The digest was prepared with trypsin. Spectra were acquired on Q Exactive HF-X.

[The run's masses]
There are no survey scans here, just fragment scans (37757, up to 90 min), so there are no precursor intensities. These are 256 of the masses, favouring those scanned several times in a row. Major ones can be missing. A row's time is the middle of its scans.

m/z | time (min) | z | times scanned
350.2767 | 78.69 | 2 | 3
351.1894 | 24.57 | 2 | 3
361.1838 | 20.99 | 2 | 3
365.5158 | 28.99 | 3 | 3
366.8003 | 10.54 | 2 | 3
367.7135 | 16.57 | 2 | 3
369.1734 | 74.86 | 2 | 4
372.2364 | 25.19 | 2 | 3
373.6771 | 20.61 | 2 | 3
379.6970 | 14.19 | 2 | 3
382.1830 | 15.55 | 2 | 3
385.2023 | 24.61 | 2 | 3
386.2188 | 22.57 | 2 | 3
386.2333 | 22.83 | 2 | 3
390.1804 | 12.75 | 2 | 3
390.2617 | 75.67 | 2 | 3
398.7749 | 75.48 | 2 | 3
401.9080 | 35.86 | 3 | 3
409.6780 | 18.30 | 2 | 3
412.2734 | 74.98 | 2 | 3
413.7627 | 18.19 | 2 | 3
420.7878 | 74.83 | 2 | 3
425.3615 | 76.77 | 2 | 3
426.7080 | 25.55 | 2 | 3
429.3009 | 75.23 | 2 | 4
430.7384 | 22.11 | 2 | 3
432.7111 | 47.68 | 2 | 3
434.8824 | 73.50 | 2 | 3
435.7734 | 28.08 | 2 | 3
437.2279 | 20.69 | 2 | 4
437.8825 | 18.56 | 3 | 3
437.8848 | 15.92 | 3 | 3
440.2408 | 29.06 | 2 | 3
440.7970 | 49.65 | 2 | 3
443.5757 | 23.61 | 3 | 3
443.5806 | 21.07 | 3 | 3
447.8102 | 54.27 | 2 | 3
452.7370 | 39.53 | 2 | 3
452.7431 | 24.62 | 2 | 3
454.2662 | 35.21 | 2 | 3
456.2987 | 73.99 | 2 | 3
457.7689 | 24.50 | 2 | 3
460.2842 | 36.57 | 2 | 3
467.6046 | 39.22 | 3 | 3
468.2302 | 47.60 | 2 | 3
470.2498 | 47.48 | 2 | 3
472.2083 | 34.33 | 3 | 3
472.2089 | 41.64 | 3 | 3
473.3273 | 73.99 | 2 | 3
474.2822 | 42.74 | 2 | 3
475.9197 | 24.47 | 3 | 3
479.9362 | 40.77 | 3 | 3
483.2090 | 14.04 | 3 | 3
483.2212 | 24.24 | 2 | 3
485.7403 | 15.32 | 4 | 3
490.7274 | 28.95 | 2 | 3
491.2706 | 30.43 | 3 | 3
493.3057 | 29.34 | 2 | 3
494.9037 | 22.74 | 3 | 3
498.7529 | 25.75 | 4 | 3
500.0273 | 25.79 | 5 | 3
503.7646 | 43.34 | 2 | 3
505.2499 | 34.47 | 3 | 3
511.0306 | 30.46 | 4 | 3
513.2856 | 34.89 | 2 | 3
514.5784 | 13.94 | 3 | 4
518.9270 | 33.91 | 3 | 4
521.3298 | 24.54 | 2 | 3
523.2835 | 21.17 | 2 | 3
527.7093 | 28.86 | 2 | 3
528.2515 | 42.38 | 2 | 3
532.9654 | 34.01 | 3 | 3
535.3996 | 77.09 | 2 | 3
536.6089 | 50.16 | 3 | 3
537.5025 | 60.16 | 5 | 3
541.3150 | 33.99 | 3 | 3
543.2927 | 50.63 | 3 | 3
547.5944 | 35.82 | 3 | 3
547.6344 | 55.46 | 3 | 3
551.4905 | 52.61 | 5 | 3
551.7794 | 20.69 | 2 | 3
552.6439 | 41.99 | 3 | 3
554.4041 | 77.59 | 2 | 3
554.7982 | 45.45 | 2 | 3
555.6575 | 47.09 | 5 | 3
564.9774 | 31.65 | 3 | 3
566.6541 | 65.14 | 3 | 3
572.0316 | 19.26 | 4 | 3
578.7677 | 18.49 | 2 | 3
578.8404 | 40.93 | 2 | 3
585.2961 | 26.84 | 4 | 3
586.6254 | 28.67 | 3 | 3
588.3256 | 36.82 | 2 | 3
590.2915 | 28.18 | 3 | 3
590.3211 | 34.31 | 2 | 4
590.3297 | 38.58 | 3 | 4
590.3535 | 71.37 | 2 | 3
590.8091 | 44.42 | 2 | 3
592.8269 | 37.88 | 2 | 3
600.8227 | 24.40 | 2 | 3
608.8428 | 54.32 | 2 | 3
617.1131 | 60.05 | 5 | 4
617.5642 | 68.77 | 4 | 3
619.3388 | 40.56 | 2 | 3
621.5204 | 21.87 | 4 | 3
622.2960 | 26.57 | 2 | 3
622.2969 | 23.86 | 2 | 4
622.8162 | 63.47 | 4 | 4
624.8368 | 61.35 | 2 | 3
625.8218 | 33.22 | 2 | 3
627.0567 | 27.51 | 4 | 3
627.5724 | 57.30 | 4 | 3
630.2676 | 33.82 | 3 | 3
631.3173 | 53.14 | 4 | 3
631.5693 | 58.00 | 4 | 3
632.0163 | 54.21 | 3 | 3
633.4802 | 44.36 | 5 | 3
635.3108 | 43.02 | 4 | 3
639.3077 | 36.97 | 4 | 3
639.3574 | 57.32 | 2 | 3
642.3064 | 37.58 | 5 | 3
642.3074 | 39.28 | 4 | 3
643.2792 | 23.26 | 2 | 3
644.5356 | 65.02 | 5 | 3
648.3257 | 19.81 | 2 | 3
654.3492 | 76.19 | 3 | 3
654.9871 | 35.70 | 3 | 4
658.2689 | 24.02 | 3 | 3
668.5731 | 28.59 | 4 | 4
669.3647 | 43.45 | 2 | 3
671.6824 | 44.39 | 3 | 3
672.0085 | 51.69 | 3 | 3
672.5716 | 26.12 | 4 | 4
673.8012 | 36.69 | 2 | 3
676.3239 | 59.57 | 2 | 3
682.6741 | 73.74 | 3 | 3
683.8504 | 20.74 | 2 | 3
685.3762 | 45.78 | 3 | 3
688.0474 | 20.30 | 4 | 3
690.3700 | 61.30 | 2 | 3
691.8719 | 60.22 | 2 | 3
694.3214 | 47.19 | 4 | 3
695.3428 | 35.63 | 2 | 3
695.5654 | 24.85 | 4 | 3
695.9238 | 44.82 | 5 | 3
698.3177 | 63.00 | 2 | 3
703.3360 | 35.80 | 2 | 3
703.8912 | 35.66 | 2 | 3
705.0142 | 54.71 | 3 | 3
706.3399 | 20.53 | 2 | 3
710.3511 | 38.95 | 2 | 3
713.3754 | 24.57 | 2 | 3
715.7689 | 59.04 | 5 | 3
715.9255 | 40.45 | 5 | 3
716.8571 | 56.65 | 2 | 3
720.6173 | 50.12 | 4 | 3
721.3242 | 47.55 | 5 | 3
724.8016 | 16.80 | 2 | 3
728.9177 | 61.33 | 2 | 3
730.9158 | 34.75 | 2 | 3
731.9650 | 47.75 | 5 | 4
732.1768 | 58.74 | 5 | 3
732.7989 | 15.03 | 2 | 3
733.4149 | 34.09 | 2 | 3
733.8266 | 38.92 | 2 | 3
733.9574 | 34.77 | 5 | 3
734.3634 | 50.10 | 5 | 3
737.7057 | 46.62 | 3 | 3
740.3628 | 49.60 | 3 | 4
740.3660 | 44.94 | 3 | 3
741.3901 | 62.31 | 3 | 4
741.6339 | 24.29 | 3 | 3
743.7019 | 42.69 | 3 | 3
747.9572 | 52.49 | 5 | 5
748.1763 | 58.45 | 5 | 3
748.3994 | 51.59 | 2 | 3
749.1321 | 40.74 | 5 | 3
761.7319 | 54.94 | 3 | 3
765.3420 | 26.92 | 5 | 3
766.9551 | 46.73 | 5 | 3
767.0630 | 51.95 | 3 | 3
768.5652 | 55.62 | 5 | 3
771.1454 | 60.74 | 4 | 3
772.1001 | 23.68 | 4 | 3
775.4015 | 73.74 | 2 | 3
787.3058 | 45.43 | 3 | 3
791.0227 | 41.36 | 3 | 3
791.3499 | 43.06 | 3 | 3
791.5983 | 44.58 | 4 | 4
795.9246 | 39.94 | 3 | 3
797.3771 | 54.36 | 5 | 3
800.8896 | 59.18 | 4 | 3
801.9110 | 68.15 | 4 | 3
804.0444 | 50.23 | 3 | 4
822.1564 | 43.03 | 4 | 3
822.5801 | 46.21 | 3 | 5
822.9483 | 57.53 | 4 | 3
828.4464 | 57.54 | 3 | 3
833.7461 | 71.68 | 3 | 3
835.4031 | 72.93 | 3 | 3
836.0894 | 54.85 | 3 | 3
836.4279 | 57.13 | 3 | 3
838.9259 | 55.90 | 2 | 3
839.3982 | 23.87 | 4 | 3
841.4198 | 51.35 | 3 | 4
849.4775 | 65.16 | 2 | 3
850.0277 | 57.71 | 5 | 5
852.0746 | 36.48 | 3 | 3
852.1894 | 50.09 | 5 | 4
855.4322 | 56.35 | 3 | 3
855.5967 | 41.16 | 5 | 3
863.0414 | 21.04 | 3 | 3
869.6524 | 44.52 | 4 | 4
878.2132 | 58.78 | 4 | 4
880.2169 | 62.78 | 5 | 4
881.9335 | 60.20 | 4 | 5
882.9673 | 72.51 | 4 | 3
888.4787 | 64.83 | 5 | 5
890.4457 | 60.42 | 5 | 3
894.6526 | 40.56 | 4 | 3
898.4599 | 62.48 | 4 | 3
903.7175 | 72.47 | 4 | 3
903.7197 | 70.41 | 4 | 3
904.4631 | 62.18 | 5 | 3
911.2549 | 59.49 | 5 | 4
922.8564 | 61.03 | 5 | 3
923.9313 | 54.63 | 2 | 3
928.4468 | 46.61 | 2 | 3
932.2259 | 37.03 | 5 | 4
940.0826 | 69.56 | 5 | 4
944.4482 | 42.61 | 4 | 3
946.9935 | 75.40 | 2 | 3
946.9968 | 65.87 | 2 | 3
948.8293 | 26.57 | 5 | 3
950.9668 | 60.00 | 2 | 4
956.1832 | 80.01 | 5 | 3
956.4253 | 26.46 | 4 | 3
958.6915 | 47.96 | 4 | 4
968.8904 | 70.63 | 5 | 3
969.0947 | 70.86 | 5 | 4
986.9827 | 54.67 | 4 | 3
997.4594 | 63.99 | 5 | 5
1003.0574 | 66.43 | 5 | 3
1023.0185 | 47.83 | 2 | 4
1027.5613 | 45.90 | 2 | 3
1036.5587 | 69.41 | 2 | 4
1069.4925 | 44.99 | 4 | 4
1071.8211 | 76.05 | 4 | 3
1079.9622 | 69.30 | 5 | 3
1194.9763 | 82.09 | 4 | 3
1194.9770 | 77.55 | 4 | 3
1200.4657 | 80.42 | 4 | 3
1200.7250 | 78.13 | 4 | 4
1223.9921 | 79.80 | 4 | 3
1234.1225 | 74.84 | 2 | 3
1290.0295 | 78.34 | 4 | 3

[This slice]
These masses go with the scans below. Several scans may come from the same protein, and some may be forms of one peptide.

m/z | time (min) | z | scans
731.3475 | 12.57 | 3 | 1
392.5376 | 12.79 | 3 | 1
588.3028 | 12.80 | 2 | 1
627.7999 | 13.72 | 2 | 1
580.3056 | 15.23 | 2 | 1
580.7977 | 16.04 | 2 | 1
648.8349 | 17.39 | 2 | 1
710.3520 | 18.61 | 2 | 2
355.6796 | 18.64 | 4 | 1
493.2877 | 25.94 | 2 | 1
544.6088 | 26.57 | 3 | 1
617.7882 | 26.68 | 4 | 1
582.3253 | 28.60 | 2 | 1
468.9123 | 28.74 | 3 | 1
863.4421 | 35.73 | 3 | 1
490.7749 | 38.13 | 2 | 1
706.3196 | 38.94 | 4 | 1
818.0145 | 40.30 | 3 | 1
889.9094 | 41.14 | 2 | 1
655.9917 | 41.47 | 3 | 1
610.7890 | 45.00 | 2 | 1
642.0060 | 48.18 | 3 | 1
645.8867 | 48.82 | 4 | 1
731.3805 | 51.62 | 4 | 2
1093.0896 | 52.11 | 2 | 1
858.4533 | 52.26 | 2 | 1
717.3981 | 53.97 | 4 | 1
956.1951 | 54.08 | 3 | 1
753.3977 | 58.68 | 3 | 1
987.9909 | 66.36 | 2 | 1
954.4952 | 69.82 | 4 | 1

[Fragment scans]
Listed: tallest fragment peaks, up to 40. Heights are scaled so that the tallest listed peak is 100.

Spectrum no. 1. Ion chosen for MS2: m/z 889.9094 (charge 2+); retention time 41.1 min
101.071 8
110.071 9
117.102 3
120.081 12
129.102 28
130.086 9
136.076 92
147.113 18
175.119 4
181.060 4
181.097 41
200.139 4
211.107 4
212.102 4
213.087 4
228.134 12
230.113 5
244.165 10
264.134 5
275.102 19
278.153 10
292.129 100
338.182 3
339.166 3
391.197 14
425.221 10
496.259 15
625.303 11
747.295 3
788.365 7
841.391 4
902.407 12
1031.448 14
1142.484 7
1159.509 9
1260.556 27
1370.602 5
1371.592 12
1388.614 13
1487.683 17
Ions assigned:
| m/z | ion |
|---|---|
| 147.11 | y1 +K |
| 278.15 | y2 +M |
| 425.22 | y3 +F |
| 496.26 | y4 +A |
| 625.30 | y5 +E |
| 788.37 | y6 +Y |
| 902.41 | y7 +N |
| 1031.45 | y8 +E |
| 1159.51 | y9 +Q |
| 1260.56 | y10 +T |
| 1388.61 | y11 +Q |
| 1487.68 | y12 +V |
| 292.13 | b2 +YQ |
| 391.20 | b3 +V |
| 129.10 | y1-H2O |
| 130.09 | y1-NH3 |
| 1142.48 | y9-NH3 |
| 1370.60 | y11-H2O |
| 1371.59 | y11-NH3 |
| 275.10 | b2-NH3 |
| 264.13 | a2 |
| 200.14 | internal QV-CO |
| 212.10 | internal QT-H2O |
| 228.13 | internal QV |
| 230.11 | internal QT |
| 101.07 | immonium Q |
| 120.08 | immonium F |
| 136.08 | immonium Y |
Hits:
1. YQVQTQENYEAFMK (99%)

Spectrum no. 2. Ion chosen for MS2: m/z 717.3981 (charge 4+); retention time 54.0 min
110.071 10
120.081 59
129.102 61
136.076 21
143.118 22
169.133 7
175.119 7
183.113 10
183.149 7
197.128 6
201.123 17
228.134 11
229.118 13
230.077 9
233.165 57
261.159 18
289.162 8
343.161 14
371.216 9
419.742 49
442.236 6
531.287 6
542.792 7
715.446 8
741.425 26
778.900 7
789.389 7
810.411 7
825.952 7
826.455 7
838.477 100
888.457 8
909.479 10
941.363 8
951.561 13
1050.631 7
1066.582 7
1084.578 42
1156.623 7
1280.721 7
Ions assigned:
| m/z | ion |
|---|---|
| 175.12 | y1 +R |
| 289.16 | y2 +N |
| 531.29 | y4 +IE |
| 741.43 | y6 +PL |
| 371.22 | y6++ |
| 838.48 | y7 +P |
| 419.74 | y7++ |
| 951.56 | y8 +I |
| 1050.63 | y9 +V |
| 1280.72 | y11 +TE |
| 261.16 | b2 +LF |
| 233.17 | a2 |
| 201.12 | internal EV-CO |
| 229.12 | internal EV |
| 110.07 | immonium H |
| 120.08 | immonium F |
Hits:
1. LFSGSNTLHLVSTTKTEVIPPLIENR (90%)

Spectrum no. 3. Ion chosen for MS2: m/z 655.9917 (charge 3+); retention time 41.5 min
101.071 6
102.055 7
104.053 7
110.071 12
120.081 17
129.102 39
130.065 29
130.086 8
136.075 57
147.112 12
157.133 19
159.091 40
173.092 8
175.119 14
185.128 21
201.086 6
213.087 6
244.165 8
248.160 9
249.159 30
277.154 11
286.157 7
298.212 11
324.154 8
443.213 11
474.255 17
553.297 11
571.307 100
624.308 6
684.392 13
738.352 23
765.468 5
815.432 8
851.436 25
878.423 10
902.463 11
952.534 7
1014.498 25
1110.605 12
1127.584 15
Ions assigned:
| m/z | ion |
|---|---|
| 147.11 | y1 +K |
| 248.16 | y2 +T |
| 474.26 | y4 +PE |
| 571.31 | y5 +P |
| 286.16 | y5++ |
| 684.39 | y6 +L |
| 815.43 | y7 +M |
| 902.46 | y8 +S |
| 277.15 | b2 +YL |
| 878.42 | b7 |
| 129.10 | y1-H2O |
| 130.09 | y1-NH3 |
| 553.30 | y5-H2O |
| 738.35 | b12-NH3++ |
| 249.16 | a2 |
| 324.15 | internal PPE |
| 101.07 | immonium Q |
| 102.06 | immonium E |
| 104.05 | immonium M |
| 136.08 | immonium Y |
| 159.09 | immonium W |
Hits:
1. YLDKTEQWSMLPPETK (99%)
Probably mixed in: AILYLNTGYQR (2+), giving y1 175.12, b2 185.13, b3 298.21, y5 624.31, y7 851.44, y8 1014.50, y9 1127.58

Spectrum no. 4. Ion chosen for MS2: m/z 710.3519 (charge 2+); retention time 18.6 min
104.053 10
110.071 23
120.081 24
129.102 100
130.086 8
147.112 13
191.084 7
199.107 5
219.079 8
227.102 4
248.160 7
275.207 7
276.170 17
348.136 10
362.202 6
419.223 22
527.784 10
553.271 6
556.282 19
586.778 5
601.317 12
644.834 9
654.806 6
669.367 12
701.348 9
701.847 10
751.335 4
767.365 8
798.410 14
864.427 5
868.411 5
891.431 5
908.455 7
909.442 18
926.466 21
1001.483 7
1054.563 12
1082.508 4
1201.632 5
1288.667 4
Ions assigned:
| m/z | ion |
|---|---|
| 147.11 | y1 +K |
| 248.16 | y2 +T |
| 362.20 | y3 +N |
| 419.22 | y4 +G |
| 556.28 | y5 +H |
| 669.37 | y6 +L |
| 798.41 | y7 +E |
| 926.47 | y8 +Q |
| 1054.56 | y9 +K |
| 527.78 | y9++ |
| 1201.63 | y10 +F |
| 601.32 | y10++ |
| 1288.67 | y11 +S |
| 644.83 | y11++ |
| 219.08 | b2 +MS |
| 751.34 | b6 |
| 864.43 | b7 +L |
| 1001.48 | b8 +H |
| 586.78 | b10++ +GN |
| 129.10 | y1-H2O |
| 130.09 | y1-NH3 |
| 908.46 | y8-H2O |
| 909.44 | y8-NH3 |
| 348.14 | b3-H2O |
| 191.08 | a2 |
| 701.35 | parent-H2O++ |
| 701.85 | parent-NH3++ |
| 276.17 | internal FK |
| 104.05 | immonium M |
| 110.07 | immonium H |
| 120.08 | immonium F |
Hits:
1. MSFKQELHGNTK (90%)

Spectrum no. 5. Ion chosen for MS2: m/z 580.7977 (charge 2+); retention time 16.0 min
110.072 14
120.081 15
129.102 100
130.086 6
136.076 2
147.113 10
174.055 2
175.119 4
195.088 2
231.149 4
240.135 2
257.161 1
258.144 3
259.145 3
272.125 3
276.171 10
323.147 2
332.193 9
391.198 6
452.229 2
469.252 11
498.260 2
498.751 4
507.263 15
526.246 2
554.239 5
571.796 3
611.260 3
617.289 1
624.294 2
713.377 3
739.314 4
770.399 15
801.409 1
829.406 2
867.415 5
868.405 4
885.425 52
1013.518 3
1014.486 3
Ions assigned:
| m/z | ion |
|---|---|
| 147.11 | y1 +K |
| 332.19 | y3 +GQ |
| 469.25 | y4 +H |
| 713.38 | y6 +ML |
| 770.40 | y7 +G |
| 885.43 | y8 +N(+0.98) |
| 1013.52 | y9 +K |
| 507.26 | y9++ |
| 276.17 | b2 +FK |
| 391.20 | b3 +N(+0.98) |
| 829.41 | b7 |
| 1014.49 | b9 +GQ |
| 129.10 | y1-H2O |
| 130.09 | y1-NH3 |
| 257.16 | y2-H2O |
| 258.14 | y2-NH3 |
| 452.23 | y4-NH3 |
| 498.75 | y9-NH3++ |
| 259.15 | b2-NH3 |
| 801.41 | a7 |
| 571.80 | parent-H2O++ |
| 195.09 | internal HG |
| 323.15 | internal HGQ |
| 110.07 | immonium H |
| 120.08 | immonium F |
Hits:
1. FKN(+0.98)GMLHGQK (99%)

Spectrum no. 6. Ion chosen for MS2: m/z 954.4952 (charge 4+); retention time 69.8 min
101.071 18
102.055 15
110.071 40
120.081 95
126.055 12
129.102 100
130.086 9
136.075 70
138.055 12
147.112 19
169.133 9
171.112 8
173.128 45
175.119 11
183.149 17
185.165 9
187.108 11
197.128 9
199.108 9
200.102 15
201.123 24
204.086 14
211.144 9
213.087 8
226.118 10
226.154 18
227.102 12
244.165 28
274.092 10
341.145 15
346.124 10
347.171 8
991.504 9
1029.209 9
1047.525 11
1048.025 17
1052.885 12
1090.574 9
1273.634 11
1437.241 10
Ions assigned:
| m/z | ion |
|---|---|
| 147.11 | y1 +K |
| 244.17 | y2 +P |
| 1273.63 | y22++ |
| 1437.24 | y25++ +DVL |
| 991.50 | y26+++ +V |
| 1029.21 | y27+++ +L |
| 1052.89 | y28+++ +A |
| 1090.57 | y29+++ +L |
| 201.12 | b2 +SL |
| 129.10 | y1-H2O |
| 130.09 | y1-NH3 |
| 226.15 | y2-H2O |
| 173.13 | a2 |
| 171.11 | internal TP-CO |
| 199.11 | internal TP |
| 346.12 | internal TDE |
| 101.07 | immonium Q |
| 102.06 | immonium E |
| 110.07 | immonium H |
| 120.08 | immonium F |
Hits:
1. SLTDELALVDVLEDKLKGEMMDLQ(+0.98)HGSLFLQTPK (30%)
2. SLTDELALVDVLEDKLKGEMMDLQHGSLFLQTPK selected as M+1 (25%)
3. SLTDELALVDVLEDKLKGEMMDLQHGSLFLQ(+0.98)TPK (20%)
4. none of these (25%)

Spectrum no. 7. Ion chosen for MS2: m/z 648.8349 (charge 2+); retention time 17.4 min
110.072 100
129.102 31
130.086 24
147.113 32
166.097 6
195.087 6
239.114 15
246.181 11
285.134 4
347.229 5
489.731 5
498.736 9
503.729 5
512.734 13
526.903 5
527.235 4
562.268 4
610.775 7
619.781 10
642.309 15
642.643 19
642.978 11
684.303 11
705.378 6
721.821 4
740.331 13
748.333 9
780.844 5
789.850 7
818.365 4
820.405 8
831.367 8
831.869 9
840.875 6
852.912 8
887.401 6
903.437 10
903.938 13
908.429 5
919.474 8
Ions assigned:
| m/z | ion |
|---|---|
| 147.11 | y1 +K |
| 129.10 | y1-H2O |
| 130.09 | y1-NH3 |
| 498.74 | b9-NH3++ |
| 110.07 | immonium H |
Hits:
1. TSTDGKFLYHK (60%)
2. none of these (40%)
Probably mixed in: HTTERDFHVDEQTTVK (3+), giving b2 239.11, y2 246.18, y3 347.23, y6 705.38, b6 740.33, y7 820.41, b7 887.40, y8 919.47

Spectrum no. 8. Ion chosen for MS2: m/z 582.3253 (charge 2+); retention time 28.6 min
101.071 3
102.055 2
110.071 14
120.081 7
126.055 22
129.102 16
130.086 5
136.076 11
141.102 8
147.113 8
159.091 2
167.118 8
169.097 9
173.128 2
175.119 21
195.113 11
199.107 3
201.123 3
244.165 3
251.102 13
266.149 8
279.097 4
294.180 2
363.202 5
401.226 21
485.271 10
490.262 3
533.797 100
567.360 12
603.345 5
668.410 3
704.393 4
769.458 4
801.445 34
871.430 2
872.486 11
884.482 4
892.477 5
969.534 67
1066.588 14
Ions assigned:
| m/z | ion |
|---|---|
| 175.12 | y1 +R |
| 490.26 | y4 +TVD |
| 603.35 | y5 +L |
| 704.39 | y6 +T |
| 801.45 | y7 +P |
| 401.23 | y7++ |
| 872.49 | y8 +A |
| 969.53 | y9 +P |
| 485.27 | y9++ |
| 1066.59 | y10 +P |
| 533.80 | y10++ |
| 195.11 | b2 +PP |
| 363.20 | b4 +PA |
| 167.12 | a2 |
| 141.10 | internal PA-CO |
| 169.10 | internal PA |
| 173.13 | internal TV-CO |
| 199.11 | internal PT |
| 201.12 | internal TV |
| 266.15 | internal PPA |
Hits:
1. PPPAPTLTVDR (99%)

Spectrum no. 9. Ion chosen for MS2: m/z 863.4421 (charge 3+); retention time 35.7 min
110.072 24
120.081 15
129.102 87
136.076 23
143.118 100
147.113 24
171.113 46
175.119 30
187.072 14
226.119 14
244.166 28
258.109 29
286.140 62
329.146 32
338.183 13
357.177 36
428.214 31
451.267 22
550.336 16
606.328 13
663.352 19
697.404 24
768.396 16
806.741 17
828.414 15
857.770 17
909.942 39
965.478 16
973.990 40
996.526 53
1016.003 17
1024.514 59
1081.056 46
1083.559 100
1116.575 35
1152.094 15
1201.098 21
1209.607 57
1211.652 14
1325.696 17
Ions assigned:
| m/z | ion |
|---|---|
| 175.12 | y1 +R |
| 338.18 | y2 +Y |
| 451.27 | y3 +L |
| 550.34 | y4 +V |
| 697.40 | y5 +F |
| 996.53 | y8 +GNQ |
| 1083.56 | y9 +S |
| 1211.65 | y10 +K |
| 606.33 | y10++ |
| 1325.70 | y11 +N |
| 663.35 | y11++ |
| 828.41 | y14++ +NSE |
| 909.94 | y15++ +Y |
| 973.99 | y16++ +K |
| 1024.51 | y17++ +T |
| 1081.06 | y18++ +L |
| 1116.58 | y19++ +A |
| 1152.09 | y20++ +A |
| 768.40 | y20+++ |
| 1209.61 | y21++ +D |
| 806.74 | y21+++ |
| 171.11 | b2 +AV |
| 286.14 | b3 +D |
| 357.18 | b4 +A |
| 428.21 | b5 +A |
| 965.48 | y16-NH3++ |
| 1016.00 | y17-NH3++ |
| 1201.10 | y21-NH3++ |
| 143.12 | a2 |
| 857.77 | parent-NH3+++ |
| 187.07 | internal DA |
| 258.11 | internal DAA |
| 120.08 | immonium F |
| 136.08 | immonium Y |
Hits:
1. AVDAALTKYNSENKSGNQFVLYR (99%)

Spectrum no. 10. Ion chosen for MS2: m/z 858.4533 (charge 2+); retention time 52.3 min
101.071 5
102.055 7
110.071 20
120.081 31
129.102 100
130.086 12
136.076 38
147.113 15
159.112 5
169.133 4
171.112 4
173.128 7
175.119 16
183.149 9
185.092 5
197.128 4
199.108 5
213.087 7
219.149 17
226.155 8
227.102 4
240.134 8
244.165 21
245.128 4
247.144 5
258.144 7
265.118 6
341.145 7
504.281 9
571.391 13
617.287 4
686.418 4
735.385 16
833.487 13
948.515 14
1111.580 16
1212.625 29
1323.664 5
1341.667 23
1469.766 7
Ions assigned:
| m/z | ion |
|---|---|
| 175.12 | y1 +R |
| 571.39 | y5 |
| 686.42 | y6 +D |
| 833.49 | y7 +F |
| 948.52 | y8 +D |
| 1111.58 | y9 +Y |
| 1212.63 | y10 +T |
| 1341.67 | y11 +E |
| 1469.77 | y12 +K |
| 735.39 | y12++ |
| 247.14 | b2 +FV |
| 504.28 | b4 +KE |
| 1323.66 | y11-H2O |
| 219.15 | a2 |
| 171.11 | internal AV |
| 240.13 | internal KE-H2O |
| 258.14 | internal KE |
| 265.12 | internal TY |
| 102.06 | immonium E |
| 120.08 | immonium F |
| 136.08 | immonium Y |
Hits:
1. FVKETYDFDIAVLR (99%)

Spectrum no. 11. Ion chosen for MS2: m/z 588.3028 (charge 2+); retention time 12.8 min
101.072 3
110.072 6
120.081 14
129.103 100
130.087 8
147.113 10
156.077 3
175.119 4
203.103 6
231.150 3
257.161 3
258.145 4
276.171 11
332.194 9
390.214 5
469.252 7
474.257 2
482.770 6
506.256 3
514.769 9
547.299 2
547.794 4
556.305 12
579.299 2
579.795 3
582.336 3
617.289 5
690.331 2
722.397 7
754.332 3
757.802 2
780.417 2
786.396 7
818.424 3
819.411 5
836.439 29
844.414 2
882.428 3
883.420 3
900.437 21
Relative to scan 5, this peptide measures about 15.01 Da heavier. The peaks in common include that scan's b2, y1, y3 and y4. Moved by the same mass, divided by the ion's charge: that scan's b7 to 844.41, y8 to 900.44, y9++ to 514.77.
Ions assigned:
| m/z | ion |
|---|---|
| 147.11 | y1 +K |
| 332.19 | y3 +GQ |
| 469.25 | y4 +H |
| 582.34 | y5 +L |
| 786.40 | y7 +GM(+15.99) |
| 900.44 | y8 +N |
| 514.77 | y9++ +K |
| 276.17 | b2 +FK |
| 390.21 | b3 +N |
| 844.41 | b7 |
| 129.10 | y1-H2O |
| 130.09 | y1-NH3 |
| 257.16 | y2-H2O |
| 258.15 | y2-NH3 |
| 722.40 | y7-CH4SO |
| 836.44 | y8-CH4SO |
| 482.77 | y9-CH4SO++ |
| 506.26 | y9-NH3++ |
| 690.33 | b6-NH3 |
| 780.42 | b7-CH4SO |
| 883.42 | b8-H2O |
| 556.31 | parent-CH4SO++ |
| 579.30 | parent-H2O++ |
| 579.80 | parent-NH3++ |
| 101.07 | immonium Q |
| 110.07 | immonium H |
| 120.08 | immonium F |
Hits:
1. FKNGM(+15.99)LHGQK (99%)

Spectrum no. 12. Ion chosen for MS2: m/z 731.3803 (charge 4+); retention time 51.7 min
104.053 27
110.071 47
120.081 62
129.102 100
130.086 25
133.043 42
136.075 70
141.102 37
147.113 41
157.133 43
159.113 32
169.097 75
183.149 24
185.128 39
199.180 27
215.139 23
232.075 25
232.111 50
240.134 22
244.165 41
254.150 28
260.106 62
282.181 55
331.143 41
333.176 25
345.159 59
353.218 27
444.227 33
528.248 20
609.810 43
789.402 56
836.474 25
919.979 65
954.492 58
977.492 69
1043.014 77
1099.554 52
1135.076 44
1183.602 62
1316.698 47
Ions assigned:
| m/z | ion |
|---|---|
| 147.11 | y1 +K |
| 333.18 | y3 +GE |
| 954.49 | y8 |
| 1316.70 | y11 +PHK |
| 919.98 | y16++ |
| 977.49 | y17++ +D |
| 1043.01 | y18++ +M |
| 1099.55 | y19++ +L |
| 1135.08 | y20++ +A |
| 1183.60 | y21++ +P |
| 789.40 | y21+++ |
| 185.13 | b2 +IA |
| 345.16 | b3 +C(+57.02) |
| 444.23 | b4 +V |
| 129.10 | y1-H2O |
| 130.09 | y1-NH3 |
| 157.13 | a2 |
| 141.10 | internal PA-CO |
| 169.10 | internal PA |
| 215.14 | internal TI |
| 232.08 | internal AC(+57.02) |
| 232.11 | internal C(+57.02)V-CO |
| 260.11 | internal C(+57.02)V |
| 282.18 | internal LPA |
| 331.14 | internal AC(+57.02)V |
| 528.25 | internal PALMD |
| 104.05 | immonium M |
| 110.07 | immonium H |
| 120.08 | immonium F |
| 133.04 | immonium C(cam) |
| 136.08 | immonium Y |
Hits:
1. IAC(+57.02)VLPALMDGIQSHPHKPFYTIGEK (99%)

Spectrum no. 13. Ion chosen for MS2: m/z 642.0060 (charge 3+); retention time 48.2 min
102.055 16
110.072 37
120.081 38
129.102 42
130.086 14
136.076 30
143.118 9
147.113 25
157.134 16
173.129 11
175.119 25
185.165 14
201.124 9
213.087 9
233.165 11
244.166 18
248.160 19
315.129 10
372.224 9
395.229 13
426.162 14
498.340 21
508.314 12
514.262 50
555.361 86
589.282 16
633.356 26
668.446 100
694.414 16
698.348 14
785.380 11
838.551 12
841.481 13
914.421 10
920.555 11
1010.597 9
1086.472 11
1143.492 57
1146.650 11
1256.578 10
Ions assigned:
| m/z | ion |
|---|---|
| 175.12 | y1 +R |
| 498.34 | y4 +PII |
| 555.36 | y5 +G |
| 668.45 | y6 +L |
| 838.55 | y8 +GI |
| 1010.60 | y10 +GD |
| 514.26 | b4 |
| 698.35 | b6 +PS |
| 785.38 | b7 +S |
| 914.42 | b8 +E |
| 1086.47 | b10 +GD |
| 1143.49 | b11 +G |
| 1256.58 | b12 +I |
| 213.09 | internal DP |
| 102.06 | immonium E |
Hits:
1. RLEDPSSEGDGILGPIIR (99%)

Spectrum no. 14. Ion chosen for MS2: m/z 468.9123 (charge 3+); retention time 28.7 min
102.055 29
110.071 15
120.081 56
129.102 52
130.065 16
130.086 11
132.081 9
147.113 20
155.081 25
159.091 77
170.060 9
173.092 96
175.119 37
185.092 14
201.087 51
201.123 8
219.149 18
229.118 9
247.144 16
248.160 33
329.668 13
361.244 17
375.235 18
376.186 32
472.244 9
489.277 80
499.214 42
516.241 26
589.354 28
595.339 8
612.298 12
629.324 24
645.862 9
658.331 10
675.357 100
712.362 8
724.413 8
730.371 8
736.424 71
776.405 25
Ions assigned:
| m/z | ion |
|---|---|
| 175.12 | y1 +R |
| 375.24 | y3 +SL |
| 489.28 | y4 +N |
| 675.36 | y5 +W |
| 776.41 | y6 +T |
| 516.24 | b5 |
| 629.32 | b6 +L |
| 730.37 | b7 +T |
| 658.33 | y5-NH3 |
| 329.67 | y5-NH3++ |
| 499.21 | b5-NH3 |
| 612.30 | b6-NH3 |
| 712.36 | b7-H2O |
| 201.12 | internal SL |
| 159.09 | immonium W |
Hits:
1. KSDANLTWNSLR (99%)

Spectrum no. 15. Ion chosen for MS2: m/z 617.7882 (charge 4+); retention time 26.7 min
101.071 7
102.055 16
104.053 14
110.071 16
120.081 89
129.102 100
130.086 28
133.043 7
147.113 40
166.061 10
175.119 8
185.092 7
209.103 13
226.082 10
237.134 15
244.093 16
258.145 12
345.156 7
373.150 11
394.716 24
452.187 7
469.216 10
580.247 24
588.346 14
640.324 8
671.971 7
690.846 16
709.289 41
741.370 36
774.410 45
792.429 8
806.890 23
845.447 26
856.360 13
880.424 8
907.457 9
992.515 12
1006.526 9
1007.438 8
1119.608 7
Ions assigned:
| m/z | ion |
|---|---|
| 147.11 | y1 +K |
| 792.43 | y6 |
| 907.46 | y7 +D |
| 1006.53 | y8 +V |
| 1119.61 | y9 +L |
| 640.32 | y10++ +C(+57.02) |
| 690.85 | y11++ +T |
| 741.37 | y12++ +T |
| 806.89 | y13++ +M |
| 880.42 | y14++ +F |
| 209.10 | b2 +AH |
| 452.19 | b5 +GEG |
| 580.25 | b6 +Q |
| 709.29 | b7 +E |
| 856.36 | b8 +F |
| 129.10 | y1-H2O |
| 130.09 | y1-NH3 |
| 774.41 | y6-H2O |
| 226.08 | internal GEG-H2O |
| 244.09 | internal GEG |
| 258.15 | internal KE |
| 101.07 | immonium Q |
| 102.06 | immonium E |
| 104.05 | immonium M |
| 110.07 | immonium H |
| 120.08 | immonium F |
| 133.04 | immonium C(cam) |
Hits:
1. AHGEGQEFMTTC(+57.02)LVDKEEMKK (99%)

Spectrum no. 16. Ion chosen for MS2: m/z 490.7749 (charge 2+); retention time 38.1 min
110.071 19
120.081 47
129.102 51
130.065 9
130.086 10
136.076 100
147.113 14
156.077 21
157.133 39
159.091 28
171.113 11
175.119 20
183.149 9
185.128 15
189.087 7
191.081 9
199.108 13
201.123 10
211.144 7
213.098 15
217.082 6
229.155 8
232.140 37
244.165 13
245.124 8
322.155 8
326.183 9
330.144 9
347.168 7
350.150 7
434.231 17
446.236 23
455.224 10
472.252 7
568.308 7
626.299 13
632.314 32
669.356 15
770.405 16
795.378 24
Ions assigned:
| m/z | ion |
|---|---|
| 156.08 | y1 +H |
| 213.10 | y2 +G |
| 326.18 | y3 +L |
| 455.22 | y4 +E |
| 568.31 | y5 +L |
| 669.36 | y6 +T |
| 770.41 | y7 +T |
| 434.23 | y8++ +P |
| 211.14 | b2 +LP |
| 183.15 | a2 |
| 110.07 | immonium H |
Hits:
1. LPTTLELGH (99%)

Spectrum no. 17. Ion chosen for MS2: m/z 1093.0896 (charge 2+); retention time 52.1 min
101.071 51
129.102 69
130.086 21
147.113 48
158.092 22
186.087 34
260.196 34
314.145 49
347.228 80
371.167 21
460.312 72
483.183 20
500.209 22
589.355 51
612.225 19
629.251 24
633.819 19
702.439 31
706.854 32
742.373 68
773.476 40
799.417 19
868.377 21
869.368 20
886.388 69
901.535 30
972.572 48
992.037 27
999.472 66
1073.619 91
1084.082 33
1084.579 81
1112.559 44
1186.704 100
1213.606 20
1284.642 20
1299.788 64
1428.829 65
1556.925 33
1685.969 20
Ions assigned:
| m/z | ion |
|---|---|
| 147.11 | y1 +K |
| 260.20 | y2 +L |
| 347.23 | y3 +S |
| 460.31 | y4 +L |
| 589.36 | y5 +E |
| 702.44 | y6 +L |
| 773.48 | y7 +A |
| 901.54 | y8 +Q |
| 972.57 | y9 +A |
| 1073.62 | y10 +T |
| 1186.70 | y11 +L |
| 1299.79 | y12 +I |
| 1428.83 | y13 +E |
| 1556.93 | y14 +K |
| 1685.97 | y15 +E |
| 186.09 | b2 +NA |
| 314.15 | b3 +Q |
| 371.17 | b4 +G |
| 500.21 | b5 +E |
| 629.25 | b6 +E |
| 886.39 | b8 +KE |
| 999.47 | b9 +I |
| 1112.56 | b10 +L |
| 1213.61 | b11 +T |
| 1284.64 | b12 +A |
| 706.85 | b13++ +Q |
| 742.37 | b14++ +A |
| 129.10 | y1-H2O |
| 130.09 | y1-NH3 |
| 992.04 | y18-NH3++ |
| 483.18 | b5-NH3 |
| 612.23 | b6-NH3 |
| 868.38 | b8-H2O |
| 869.37 | b8-NH3 |
| 633.82 | b12-H2O++ |
| 158.09 | a2 |
| 1084.08 | parent-H2O++ |
| 1084.58 | parent-NH3++ |
| 101.07 | immonium Q |
Hits:
1. NAQGEEKEILTAQALELSLK (99%)

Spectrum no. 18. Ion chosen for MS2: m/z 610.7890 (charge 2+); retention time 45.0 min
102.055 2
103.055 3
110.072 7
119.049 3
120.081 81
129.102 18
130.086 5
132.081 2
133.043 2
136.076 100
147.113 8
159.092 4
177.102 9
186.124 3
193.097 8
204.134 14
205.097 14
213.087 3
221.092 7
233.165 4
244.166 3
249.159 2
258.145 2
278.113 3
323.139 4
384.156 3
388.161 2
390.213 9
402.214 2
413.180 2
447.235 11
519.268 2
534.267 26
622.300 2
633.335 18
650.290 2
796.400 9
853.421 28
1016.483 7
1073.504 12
Ions assigned:
| m/z | ion |
|---|---|
| 147.11 | y1 +K |
| 204.13 | y2 +G |
| 390.21 | y3 +W |
| 447.24 | y4 +G |
| 534.27 | y5 +S |
| 633.34 | y6 +V |
| 796.40 | y7 +Y |
| 853.42 | y8 +G |
| 1016.48 | y9 +Y |
| 1073.50 | y10 +G |
| 205.10 | b2 +FG |
| 129.10 | y1-H2O |
| 130.09 | y1-NH3 |
| 186.12 | y2-H2O |
| 177.10 | a2 |
| 193.10 | internal GY-CO |
| 221.09 | internal GY |
| 278.11 | internal GYG |
| 384.16 | internal YGY |
| 388.16 | internal SGWG |
| 120.08 | immonium F |
| 136.08 | immonium Y |
| 159.09 | immonium W |
Hits:
1. FGYGYVSGWGK (99%)

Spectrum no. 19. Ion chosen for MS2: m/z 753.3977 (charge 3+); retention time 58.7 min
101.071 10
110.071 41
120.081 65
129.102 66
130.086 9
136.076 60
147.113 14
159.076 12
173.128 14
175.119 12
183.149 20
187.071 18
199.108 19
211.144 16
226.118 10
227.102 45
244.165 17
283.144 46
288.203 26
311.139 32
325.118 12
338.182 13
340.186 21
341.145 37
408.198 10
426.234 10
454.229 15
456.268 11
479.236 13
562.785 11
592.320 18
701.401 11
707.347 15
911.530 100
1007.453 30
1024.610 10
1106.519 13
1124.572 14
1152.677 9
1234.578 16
Ions assigned:
| m/z | ion |
|---|---|
| 175.12 | y1 +R |
| 288.20 | y2 +L |
| 911.53 | y8 |
| 456.27 | y8++ |
| 1024.61 | y9 +I |
| 1152.68 | y10 +Q |
| 408.20 | b5 |
| 479.24 | b6 +A |
| 592.32 | b7 +L |
| 707.35 | b8 +D |
| 1007.45 | b11 +GQD |
| 1106.52 | b12 +V |
| 1234.58 | b13 +Q |
| 101.07 | immonium Q |
| 110.07 | immonium H |
Hits:
1. HGGGVALDGQDVQIPLLQGDLR (99%)

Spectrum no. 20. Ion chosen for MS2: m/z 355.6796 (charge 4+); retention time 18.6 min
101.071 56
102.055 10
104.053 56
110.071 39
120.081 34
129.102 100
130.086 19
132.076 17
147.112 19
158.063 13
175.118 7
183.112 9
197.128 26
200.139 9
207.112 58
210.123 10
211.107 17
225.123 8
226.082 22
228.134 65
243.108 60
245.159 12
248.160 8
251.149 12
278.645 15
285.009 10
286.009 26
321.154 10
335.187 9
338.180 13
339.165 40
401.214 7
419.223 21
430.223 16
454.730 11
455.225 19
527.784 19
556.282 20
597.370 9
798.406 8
The same neutral mass as scan 4, in a different charge state and at about the same time. Shared peaks include that scan's y1, y2, y4, y5, y7 and y9++.
Ions assigned:
| m/z | ion |
|---|---|
| 147.11 | y1 +K |
| 248.16 | y2 +T |
| 419.22 | y4 +GN |
| 556.28 | y5 +H |
| 278.65 | y5++ |
| 335.19 | y6++ +L |
| 798.41 | y7 +E |
| 527.78 | y9++ +KQ |
| 401.21 | y10+++ +F |
| 430.22 | y11+++ +S |
| 129.10 | y1-H2O |
| 130.09 | y1-NH3 |
| 454.73 | y8-H2O++ |
| 455.23 | y8-NH3++ |
| 101.07 | immonium Q |
| 102.06 | immonium E |
| 104.05 | immonium M |
| 110.07 | immonium H |
| 120.08 | immonium F |
Hits:
1. MSFKQELHGNTK (90%)

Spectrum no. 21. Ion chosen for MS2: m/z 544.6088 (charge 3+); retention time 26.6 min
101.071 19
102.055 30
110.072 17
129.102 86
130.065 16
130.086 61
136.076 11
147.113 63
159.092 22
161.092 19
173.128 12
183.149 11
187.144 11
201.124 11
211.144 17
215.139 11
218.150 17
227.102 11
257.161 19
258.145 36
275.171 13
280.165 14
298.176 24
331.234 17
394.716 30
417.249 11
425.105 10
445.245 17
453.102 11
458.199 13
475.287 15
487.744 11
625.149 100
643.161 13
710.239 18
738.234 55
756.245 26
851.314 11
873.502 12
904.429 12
Ions assigned:
| m/z | ion |
|---|---|
| 904.43 | y7 |
| 101.07 | immonium Q |
| 102.06 | immonium E |
| 159.09 | immonium W |
Hits:
1. WSPEVKDVQC(+57.02)VQR selected as M+1 (60%)
2. MMQAEETPKTPLQK (15%)
3. none of these (25%)

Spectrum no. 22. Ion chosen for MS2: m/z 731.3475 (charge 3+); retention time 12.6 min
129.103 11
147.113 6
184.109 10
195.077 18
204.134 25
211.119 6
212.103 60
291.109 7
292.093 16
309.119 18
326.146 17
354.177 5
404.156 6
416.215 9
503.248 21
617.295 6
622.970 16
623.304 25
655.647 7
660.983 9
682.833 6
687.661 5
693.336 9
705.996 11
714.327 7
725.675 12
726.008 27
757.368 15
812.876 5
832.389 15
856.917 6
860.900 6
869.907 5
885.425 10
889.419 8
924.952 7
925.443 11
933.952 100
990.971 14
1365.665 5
Ions assigned:
| m/z | ion |
|---|---|
| 147.11 | y1 +K |
| 204.13 | y2 +G |
| 416.22 | y4 +PD |
| 503.25 | y5 +S |
| 757.37 | y13++ |
| 856.92 | y15++ +AQ |
| 885.43 | y16++ +G |
| 933.95 | y17++ +P |
| 622.97 | y17+++ |
| 990.97 | y18++ +N |
| 660.98 | y18+++ |
| 693.34 | y19+++ +P |
| 212.10 | b2 +NP |
| 326.15 | b3 +N |
| 129.10 | y1-H2O |
| 812.88 | y14-NH3++ |
| 924.95 | y17-H2O++ |
| 925.44 | y17-NH3++ |
| 195.08 | b2-NH3 |
| 309.12 | b3-NH3 |
| 184.11 | a2 |
| 725.68 | parent-NH3+++ |
| 354.18 | internal PGAQ |
| 623.30 | y17+++ isotope |
| 726.01 | parent-NH3+++ isotope |
Hits:
1. NPNPGAQPERKEQQDSPDGK (90%)

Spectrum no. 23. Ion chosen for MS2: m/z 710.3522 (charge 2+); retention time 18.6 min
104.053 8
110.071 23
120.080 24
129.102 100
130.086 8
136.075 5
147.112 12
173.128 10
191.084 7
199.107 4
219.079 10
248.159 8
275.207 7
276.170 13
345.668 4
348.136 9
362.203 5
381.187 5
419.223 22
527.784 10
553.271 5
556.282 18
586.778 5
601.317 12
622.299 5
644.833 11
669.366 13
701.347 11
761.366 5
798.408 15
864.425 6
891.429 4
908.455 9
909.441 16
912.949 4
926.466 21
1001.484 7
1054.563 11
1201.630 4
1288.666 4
The same neutral mass as scan 20, at another charge and at about the same time. The peaks in common include that scan's y1, y2, y4, y5, y7 and y9++.
Ions assigned:
| m/z | ion |
|---|---|
| 147.11 | y1 +K |
| 248.16 | y2 +T |
| 362.20 | y3 +N |
| 419.22 | y4 +G |
| 556.28 | y5 +H |
| 669.37 | y6 +L |
| 798.41 | y7 +E |
| 926.47 | y8 +Q |
| 1054.56 | y9 +K |
| 527.78 | y9++ |
| 1201.63 | y10 +F |
| 601.32 | y10++ |
| 1288.67 | y11 +S |
| 644.83 | y11++ |
| 219.08 | b2 +MS |
| 622.30 | b5 +FKQ |
| 864.43 | b7 +EL |
| 1001.48 | b8 +H |
| 586.78 | b10++ +GN |
| 129.10 | y1-H2O |
| 130.09 | y1-NH3 |
| 908.46 | y8-H2O |
| 909.44 | y8-NH3 |
| 348.14 | b3-H2O |
| 191.08 | a2 |
| 701.35 | parent-H2O++ |
| 276.17 | internal FK |
| 104.05 | immonium M |
| 110.07 | immonium H |
| 120.08 | immonium F |
Hits:
1. MSFKQELHGNTK (99%)

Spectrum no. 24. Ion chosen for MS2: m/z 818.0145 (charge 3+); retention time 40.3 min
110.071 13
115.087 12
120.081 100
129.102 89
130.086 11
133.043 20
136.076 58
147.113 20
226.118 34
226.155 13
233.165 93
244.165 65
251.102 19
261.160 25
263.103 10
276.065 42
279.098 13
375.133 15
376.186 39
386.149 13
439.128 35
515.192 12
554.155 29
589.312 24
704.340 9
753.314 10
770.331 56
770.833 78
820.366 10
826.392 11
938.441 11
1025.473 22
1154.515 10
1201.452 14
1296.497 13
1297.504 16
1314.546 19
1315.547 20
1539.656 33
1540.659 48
Ions assigned:
| m/z | ion |
|---|---|
| 147.11 | y1 +K |
| 244.17 | y2 +P |
| 589.31 | y5 +C(+57.02)GK |
| 704.34 | y6 +D |
| 938.44 | y8 +SF |
| 1025.47 | y9 +S |
| 1154.52 | y10 +E |
| 1314.55 | y11 +C(+57.02) |
| 1539.66 | y13 +PQ |
| 770.33 | y13++ |
| 261.16 | b2 +LF |
| 376.19 | b3 +D |
| 129.10 | y1-H2O |
| 130.09 | y1-NH3 |
| 226.16 | y2-H2O |
| 233.17 | a2 |
| 226.12 | internal PQ |
| 251.10 | internal DY-CO |
| 263.10 | internal FD |
| 276.07 | internal C(+57.02)D |
| 279.10 | internal DY |
| 375.13 | internal C(+57.02)DV |
| 386.15 | internal PQC(+57.02) |
| 439.13 | internal DYC(+57.02) |
| 515.19 | internal PQC(+57.02)E |
| 554.16 | internal DYC(+57.02)D |
| 120.08 | immonium F |
| 133.04 | immonium C(cam) |
| 136.08 | immonium Y |
| 770.83 | y13++ isotope |
| 1315.55 | y11 isotope |
| 1540.66 | y13 isotope |
Hits:
1. LFDYC(+57.02)DVPQC(+57.02)ESSFDC(+57.02)GKPK (99%)

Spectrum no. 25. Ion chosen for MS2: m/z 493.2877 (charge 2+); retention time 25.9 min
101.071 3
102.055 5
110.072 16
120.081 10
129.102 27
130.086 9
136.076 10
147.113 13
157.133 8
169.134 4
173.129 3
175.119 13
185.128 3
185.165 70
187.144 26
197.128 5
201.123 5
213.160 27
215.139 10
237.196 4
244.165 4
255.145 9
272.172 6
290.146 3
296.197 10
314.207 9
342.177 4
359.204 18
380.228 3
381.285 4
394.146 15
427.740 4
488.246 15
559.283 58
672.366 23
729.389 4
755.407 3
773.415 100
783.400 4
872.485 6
Ions assigned:
| m/z | ion |
|---|---|
| 175.12 | y1 +R |
| 272.17 | y2 +P |
| 359.20 | y3 +S |
| 488.25 | y4 +E |
| 559.28 | y5 +A |
| 672.37 | y6 +L |
| 773.42 | y7 +T |
| 872.49 | y8 +V |
| 213.16 | b2 +LV |
| 314.21 | b3 +T |
| 255.15 | y2-NH3 |
| 342.18 | y3-NH3 |
| 755.41 | y7-H2O |
| 427.74 | y8-H2O++ |
| 296.20 | b3-H2O |
| 185.17 | a2 |
| 157.13 | internal LA-CO |
| 173.13 | internal VT-CO |
| 185.13 | internal LA |
| 187.14 | internal TL-CO |
| 197.13 | internal TL-H2O |
| 201.12 | internal VT |
| 215.14 | internal TL |
| 102.06 | immonium E |
Hits:
1. LVTLAESPR (99%)

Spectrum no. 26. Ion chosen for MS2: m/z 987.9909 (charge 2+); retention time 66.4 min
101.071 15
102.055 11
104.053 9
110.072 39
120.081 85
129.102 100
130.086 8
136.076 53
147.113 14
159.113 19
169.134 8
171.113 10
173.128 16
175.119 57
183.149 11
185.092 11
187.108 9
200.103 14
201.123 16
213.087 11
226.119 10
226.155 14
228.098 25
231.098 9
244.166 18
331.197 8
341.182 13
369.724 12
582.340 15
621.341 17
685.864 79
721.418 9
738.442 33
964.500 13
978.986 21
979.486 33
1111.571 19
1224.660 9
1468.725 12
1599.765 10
Ions assigned:
| m/z | ion |
|---|---|
| 175.12 | y1 +R |
| 582.34 | y4 +FFL |
| 738.44 | y5 +R |
| 621.34 | y9++ |
| 685.86 | y10++ +E |
| 721.42 | y5-NH3 |
| 964.50 | y7-NH3 |
| 1111.57 | y8-NH3 |
| 1224.66 | y9-NH3 |
| 1468.73 | y11-NH3 |
| 1599.77 | y12-NH3 |
| 228.10 | b3-H2O |
| 341.18 | b4-H2O |
| 978.99 | parent-H2O++ |
| 979.49 | parent-NH3++ |
| 173.13 | internal SI-CO |
| 201.12 | internal SI |
| 101.07 | immonium Q |
| 102.06 | immonium E |
| 104.05 | immonium M |
| 120.08 | immonium F |
Hits:
1. ASSIMDELFQDRFFLR (90%)

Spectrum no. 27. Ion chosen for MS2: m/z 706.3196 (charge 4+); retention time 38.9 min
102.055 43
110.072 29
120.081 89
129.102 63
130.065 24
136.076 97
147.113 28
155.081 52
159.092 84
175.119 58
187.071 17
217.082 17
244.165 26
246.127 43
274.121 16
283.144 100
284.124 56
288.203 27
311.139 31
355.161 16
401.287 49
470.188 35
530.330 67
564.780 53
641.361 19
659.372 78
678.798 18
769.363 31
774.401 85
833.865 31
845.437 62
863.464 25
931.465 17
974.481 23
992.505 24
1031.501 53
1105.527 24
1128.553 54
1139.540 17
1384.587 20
Ions assigned:
| m/z | ion |
|---|---|
| 175.12 | y1 +R |
| 288.20 | y2 +L |
| 401.29 | y3 +L |
| 530.33 | y4 +E |
| 659.37 | y5 +E |
| 774.40 | y6 +D |
| 845.44 | y7 +A |
| 974.48 | y8 +E |
| 1031.50 | y9 +G |
| 1128.55 | y10 +P |
| 564.78 | y10++ |
| 311.14 | b2 +FY |
| 641.36 | y5-H2O |
| 283.14 | a2 |
| 155.08 | internal PG |
| 187.07 | internal GE |
| 217.08 | internal SE |
| 284.12 | internal PGE |
| 355.16 | internal PGEA |
| 470.19 | internal PGEAD |
| 102.06 | immonium E |
| 120.08 | immonium F |
| 136.08 | immonium Y |
Hits:
1. FYSEKEC(+57.02)KEYC(+57.02)GIPGEADEELLR (99%)

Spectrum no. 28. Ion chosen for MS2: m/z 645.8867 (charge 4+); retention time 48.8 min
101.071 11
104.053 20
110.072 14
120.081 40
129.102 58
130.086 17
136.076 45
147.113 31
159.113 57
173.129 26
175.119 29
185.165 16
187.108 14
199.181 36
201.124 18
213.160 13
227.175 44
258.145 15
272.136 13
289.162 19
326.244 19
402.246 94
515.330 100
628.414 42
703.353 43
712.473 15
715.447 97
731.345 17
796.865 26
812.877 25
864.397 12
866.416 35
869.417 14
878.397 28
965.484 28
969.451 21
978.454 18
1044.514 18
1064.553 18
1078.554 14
Ions assigned:
| m/z | ion |
|---|---|
| 147.11 | y1 +K |
| 712.47 | y13++ |
| 1044.51 | b9 |
| 129.10 | y1-H2O |
| 130.09 | y1-NH3 |
| 101.07 | immonium Q |
| 120.08 | immonium F |
Hits:
1. LFREPSQADIALLKLSRPAIITK (60%)
2. none of these (40%)

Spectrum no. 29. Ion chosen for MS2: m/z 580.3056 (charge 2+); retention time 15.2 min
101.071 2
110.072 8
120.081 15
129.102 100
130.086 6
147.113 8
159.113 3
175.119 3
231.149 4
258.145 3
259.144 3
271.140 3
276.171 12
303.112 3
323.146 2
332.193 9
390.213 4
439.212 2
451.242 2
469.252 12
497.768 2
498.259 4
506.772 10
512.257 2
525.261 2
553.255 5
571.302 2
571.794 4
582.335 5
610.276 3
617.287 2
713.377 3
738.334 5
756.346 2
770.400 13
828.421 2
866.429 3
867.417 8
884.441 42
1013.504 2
Relative to scan 5, the neutral mass is about 0.98 Da lighter. Recurring here: that scan's b2, y1, y3, y4, y6 and y7. Shifted by that mass, divided by the ion's charge: scan 5's b3 to 390.21, b7 to 828.42, b9 to 1013.50, y8 to 884.44, y9++ to 506.77.
Ions assigned:
| m/z | ion |
|---|---|
| 147.11 | y1 +K |
| 332.19 | y3 +GQ |
| 469.25 | y4 +H |
| 582.34 | y5 +L |
| 713.38 | y6 +M |
| 770.40 | y7 +G |
| 884.44 | y8 +N |
| 506.77 | y9++ +K |
| 276.17 | b2 +FK |
| 390.21 | b3 +N |
| 828.42 | b7 |
| 1013.50 | b9 +GQ |
| 129.10 | y1-H2O |
| 130.09 | y1-NH3 |
| 258.15 | y2-NH3 |
| 451.24 | y4-H2O |
| 498.26 | y9-NH3++ |
| 259.14 | b2-NH3 |
| 571.30 | parent-H2O++ |
| 571.79 | parent-NH3++ |
| 303.11 | internal NGM |
| 323.15 | internal HGQ |
| 439.21 | internal GMLH |
| 101.07 | immonium Q |
| 110.07 | immonium H |
| 120.08 | immonium F |
Hits:
1. FKNGMLHGQK (99%)

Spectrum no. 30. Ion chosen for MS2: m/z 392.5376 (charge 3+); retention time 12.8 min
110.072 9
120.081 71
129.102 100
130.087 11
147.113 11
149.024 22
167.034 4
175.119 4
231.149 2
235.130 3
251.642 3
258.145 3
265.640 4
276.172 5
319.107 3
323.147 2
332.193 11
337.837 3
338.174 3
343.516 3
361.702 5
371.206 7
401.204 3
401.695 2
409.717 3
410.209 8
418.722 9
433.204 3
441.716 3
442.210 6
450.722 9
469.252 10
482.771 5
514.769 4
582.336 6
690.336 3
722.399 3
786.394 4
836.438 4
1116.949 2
The same neutral mass as scan 11, at another charge and at about the same time. Shared peaks include that scan's b2, y1, y3, y4, y5, y7 and y9++.
Ions assigned:
| m/z | ion |
|---|---|
| 147.11 | y1 +K |
| 332.19 | y3 +GQ |
| 469.25 | y4 +H |
| 235.13 | y4++ |
| 582.34 | y5 +L |
| 786.39 | y7 +GM(+15.99) |
| 450.72 | y8++ +N |
| 514.77 | y9++ +K |
| 343.52 | y9+++ |
| 276.17 | b2 +FK |
| 129.10 | y1-H2O |
| 130.09 | y1-NH3 |
| 258.15 | y2-NH3 |
| 722.40 | y7-CH4SO |
| 836.44 | y8-CH4SO |
| 418.72 | y8-CH4SO++ |
| 482.77 | y9-CH4SO++ |
| 371.21 | parent-CH4SO+++ |
| 319.11 | internal NGM(+15.99) |
| 323.15 | internal HGQ |
| 110.07 | immonium H |
| 120.08 | immonium F |
Hits:
1. FKNGM(+15.99)LHGQK (99%)

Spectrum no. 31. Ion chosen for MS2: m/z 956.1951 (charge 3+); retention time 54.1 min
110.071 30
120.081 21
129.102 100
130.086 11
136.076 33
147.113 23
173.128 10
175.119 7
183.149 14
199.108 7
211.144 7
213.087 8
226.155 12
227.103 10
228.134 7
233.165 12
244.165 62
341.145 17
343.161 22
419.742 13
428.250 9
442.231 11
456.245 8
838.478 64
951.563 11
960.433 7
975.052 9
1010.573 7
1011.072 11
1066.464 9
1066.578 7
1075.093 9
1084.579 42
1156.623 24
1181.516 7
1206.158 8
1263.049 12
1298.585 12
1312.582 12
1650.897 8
The same neutral mass as scan 2, in a different charge state and at about the same time. Shared peaks include scan 2's y1, y7, y7++ and y8.
Ions assigned:
| m/z | ion |
|---|---|
| 175.12 | y1 +R |
| 838.48 | y7 |
| 419.74 | y7++ |
| 951.56 | y8 +I |
| 233.17 | a2 |
| 110.07 | immonium H |
| 120.08 | immonium F |
Hits:
1. LFSGSNTLHLVSTTKTEVIPPLIENR (60%)
2. none of these (40%)

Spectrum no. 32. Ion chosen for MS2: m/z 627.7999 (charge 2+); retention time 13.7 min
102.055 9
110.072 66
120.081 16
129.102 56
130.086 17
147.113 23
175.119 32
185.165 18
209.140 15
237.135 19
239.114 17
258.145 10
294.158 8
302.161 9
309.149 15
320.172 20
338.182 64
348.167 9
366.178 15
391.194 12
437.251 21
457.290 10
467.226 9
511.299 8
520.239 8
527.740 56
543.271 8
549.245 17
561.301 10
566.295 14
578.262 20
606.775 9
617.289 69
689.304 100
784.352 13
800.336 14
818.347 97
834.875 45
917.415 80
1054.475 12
Ions assigned:
| m/z | ion |
|---|---|
| 175.12 | y1 +R |
| 689.30 | y6 |
| 818.35 | y7 +E |
| 917.42 | y8 +V |
| 1054.48 | y9 +H |
| 527.74 | y9++ |
| 578.26 | y10++ +T |
| 338.18 | b3 +VTH |
| 437.25 | b4 +V |
| 566.30 | b5 +E |
| 800.34 | y7-H2O |
| 320.17 | b3-H2O |
| 209.14 | internal HV-CO |
| 237.14 | internal HV |
| 239.11 | internal TH |
| 348.17 | internal HVE-H2O |
| 366.18 | internal HVE |
| 467.23 | internal THVE |
| 102.06 | immonium E |
| 110.07 | immonium H |
Hits:
1. VTHVEPAEC(+57.02)GR (99%)

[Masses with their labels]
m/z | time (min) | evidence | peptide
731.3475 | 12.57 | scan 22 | NPNPGAQPERKEQQDSPDGK
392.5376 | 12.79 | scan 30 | FKNGM(+15.99)LHGQK
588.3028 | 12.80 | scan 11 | FKNGM(+15.99)LHGQK
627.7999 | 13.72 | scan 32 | VTHVEPAEC(+57.02)GR
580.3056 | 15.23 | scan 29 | FKNGMLHGQK
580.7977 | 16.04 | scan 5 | FKN(+0.98)GMLHGQK
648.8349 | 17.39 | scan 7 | TSTDGKFLYHK (uncertain)
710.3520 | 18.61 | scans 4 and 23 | MSFKQELHGNTK
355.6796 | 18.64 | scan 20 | MSFKQELHGNTK
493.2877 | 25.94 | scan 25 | LVTLAESPR
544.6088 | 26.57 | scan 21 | WSPEVKDVQC(+57.02)VQR selected as M+1 (uncertain)
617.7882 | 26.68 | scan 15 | AHGEGQEFMTTC(+57.02)LVDKEEMKK
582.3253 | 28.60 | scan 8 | PPPAPTLTVDR
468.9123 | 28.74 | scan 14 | KSDANLTWNSLR
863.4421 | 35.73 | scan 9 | AVDAALTKYNSENKSGNQFVLYR
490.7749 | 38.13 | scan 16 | LPTTLELGH
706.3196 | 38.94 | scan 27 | FYSEKEC(+57.02)KEYC(+57.02)GIPGEADEELLR
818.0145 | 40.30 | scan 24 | LFDYC(+57.02)DVPQC(+57.02)ESSFDC(+57.02)GKPK
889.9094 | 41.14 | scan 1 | YQVQTQENYEAFMK
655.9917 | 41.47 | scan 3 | YLDKTEQWSMLPPETK
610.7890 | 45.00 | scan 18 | FGYGYVSGWGK
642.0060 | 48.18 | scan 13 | RLEDPSSEGDGILGPIIR
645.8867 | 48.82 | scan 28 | LFREPSQADIALLKLSRPAIITK (uncertain)
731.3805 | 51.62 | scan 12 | IAC(+57.02)VLPALMDGIQSHPHKPFYTIGEK
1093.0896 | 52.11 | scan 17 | NAQGEEKEILTAQALELSLK
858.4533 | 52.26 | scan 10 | FVKETYDFDIAVLR
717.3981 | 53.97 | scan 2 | LFSGSNTLHLVSTTKTEVIPPLIENR
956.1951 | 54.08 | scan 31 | LFSGSNTLHLVSTTKTEVIPPLIENR (uncertain)
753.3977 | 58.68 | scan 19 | HGGGVALDGQDVQIPLLQGDLR
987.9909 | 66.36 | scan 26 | ASSIMDELFQDRFFLR
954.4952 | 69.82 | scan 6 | SLTDELALVDVLEDKLKGEMMDLQ(+0.98)HGSLFLQTPK (only a guess)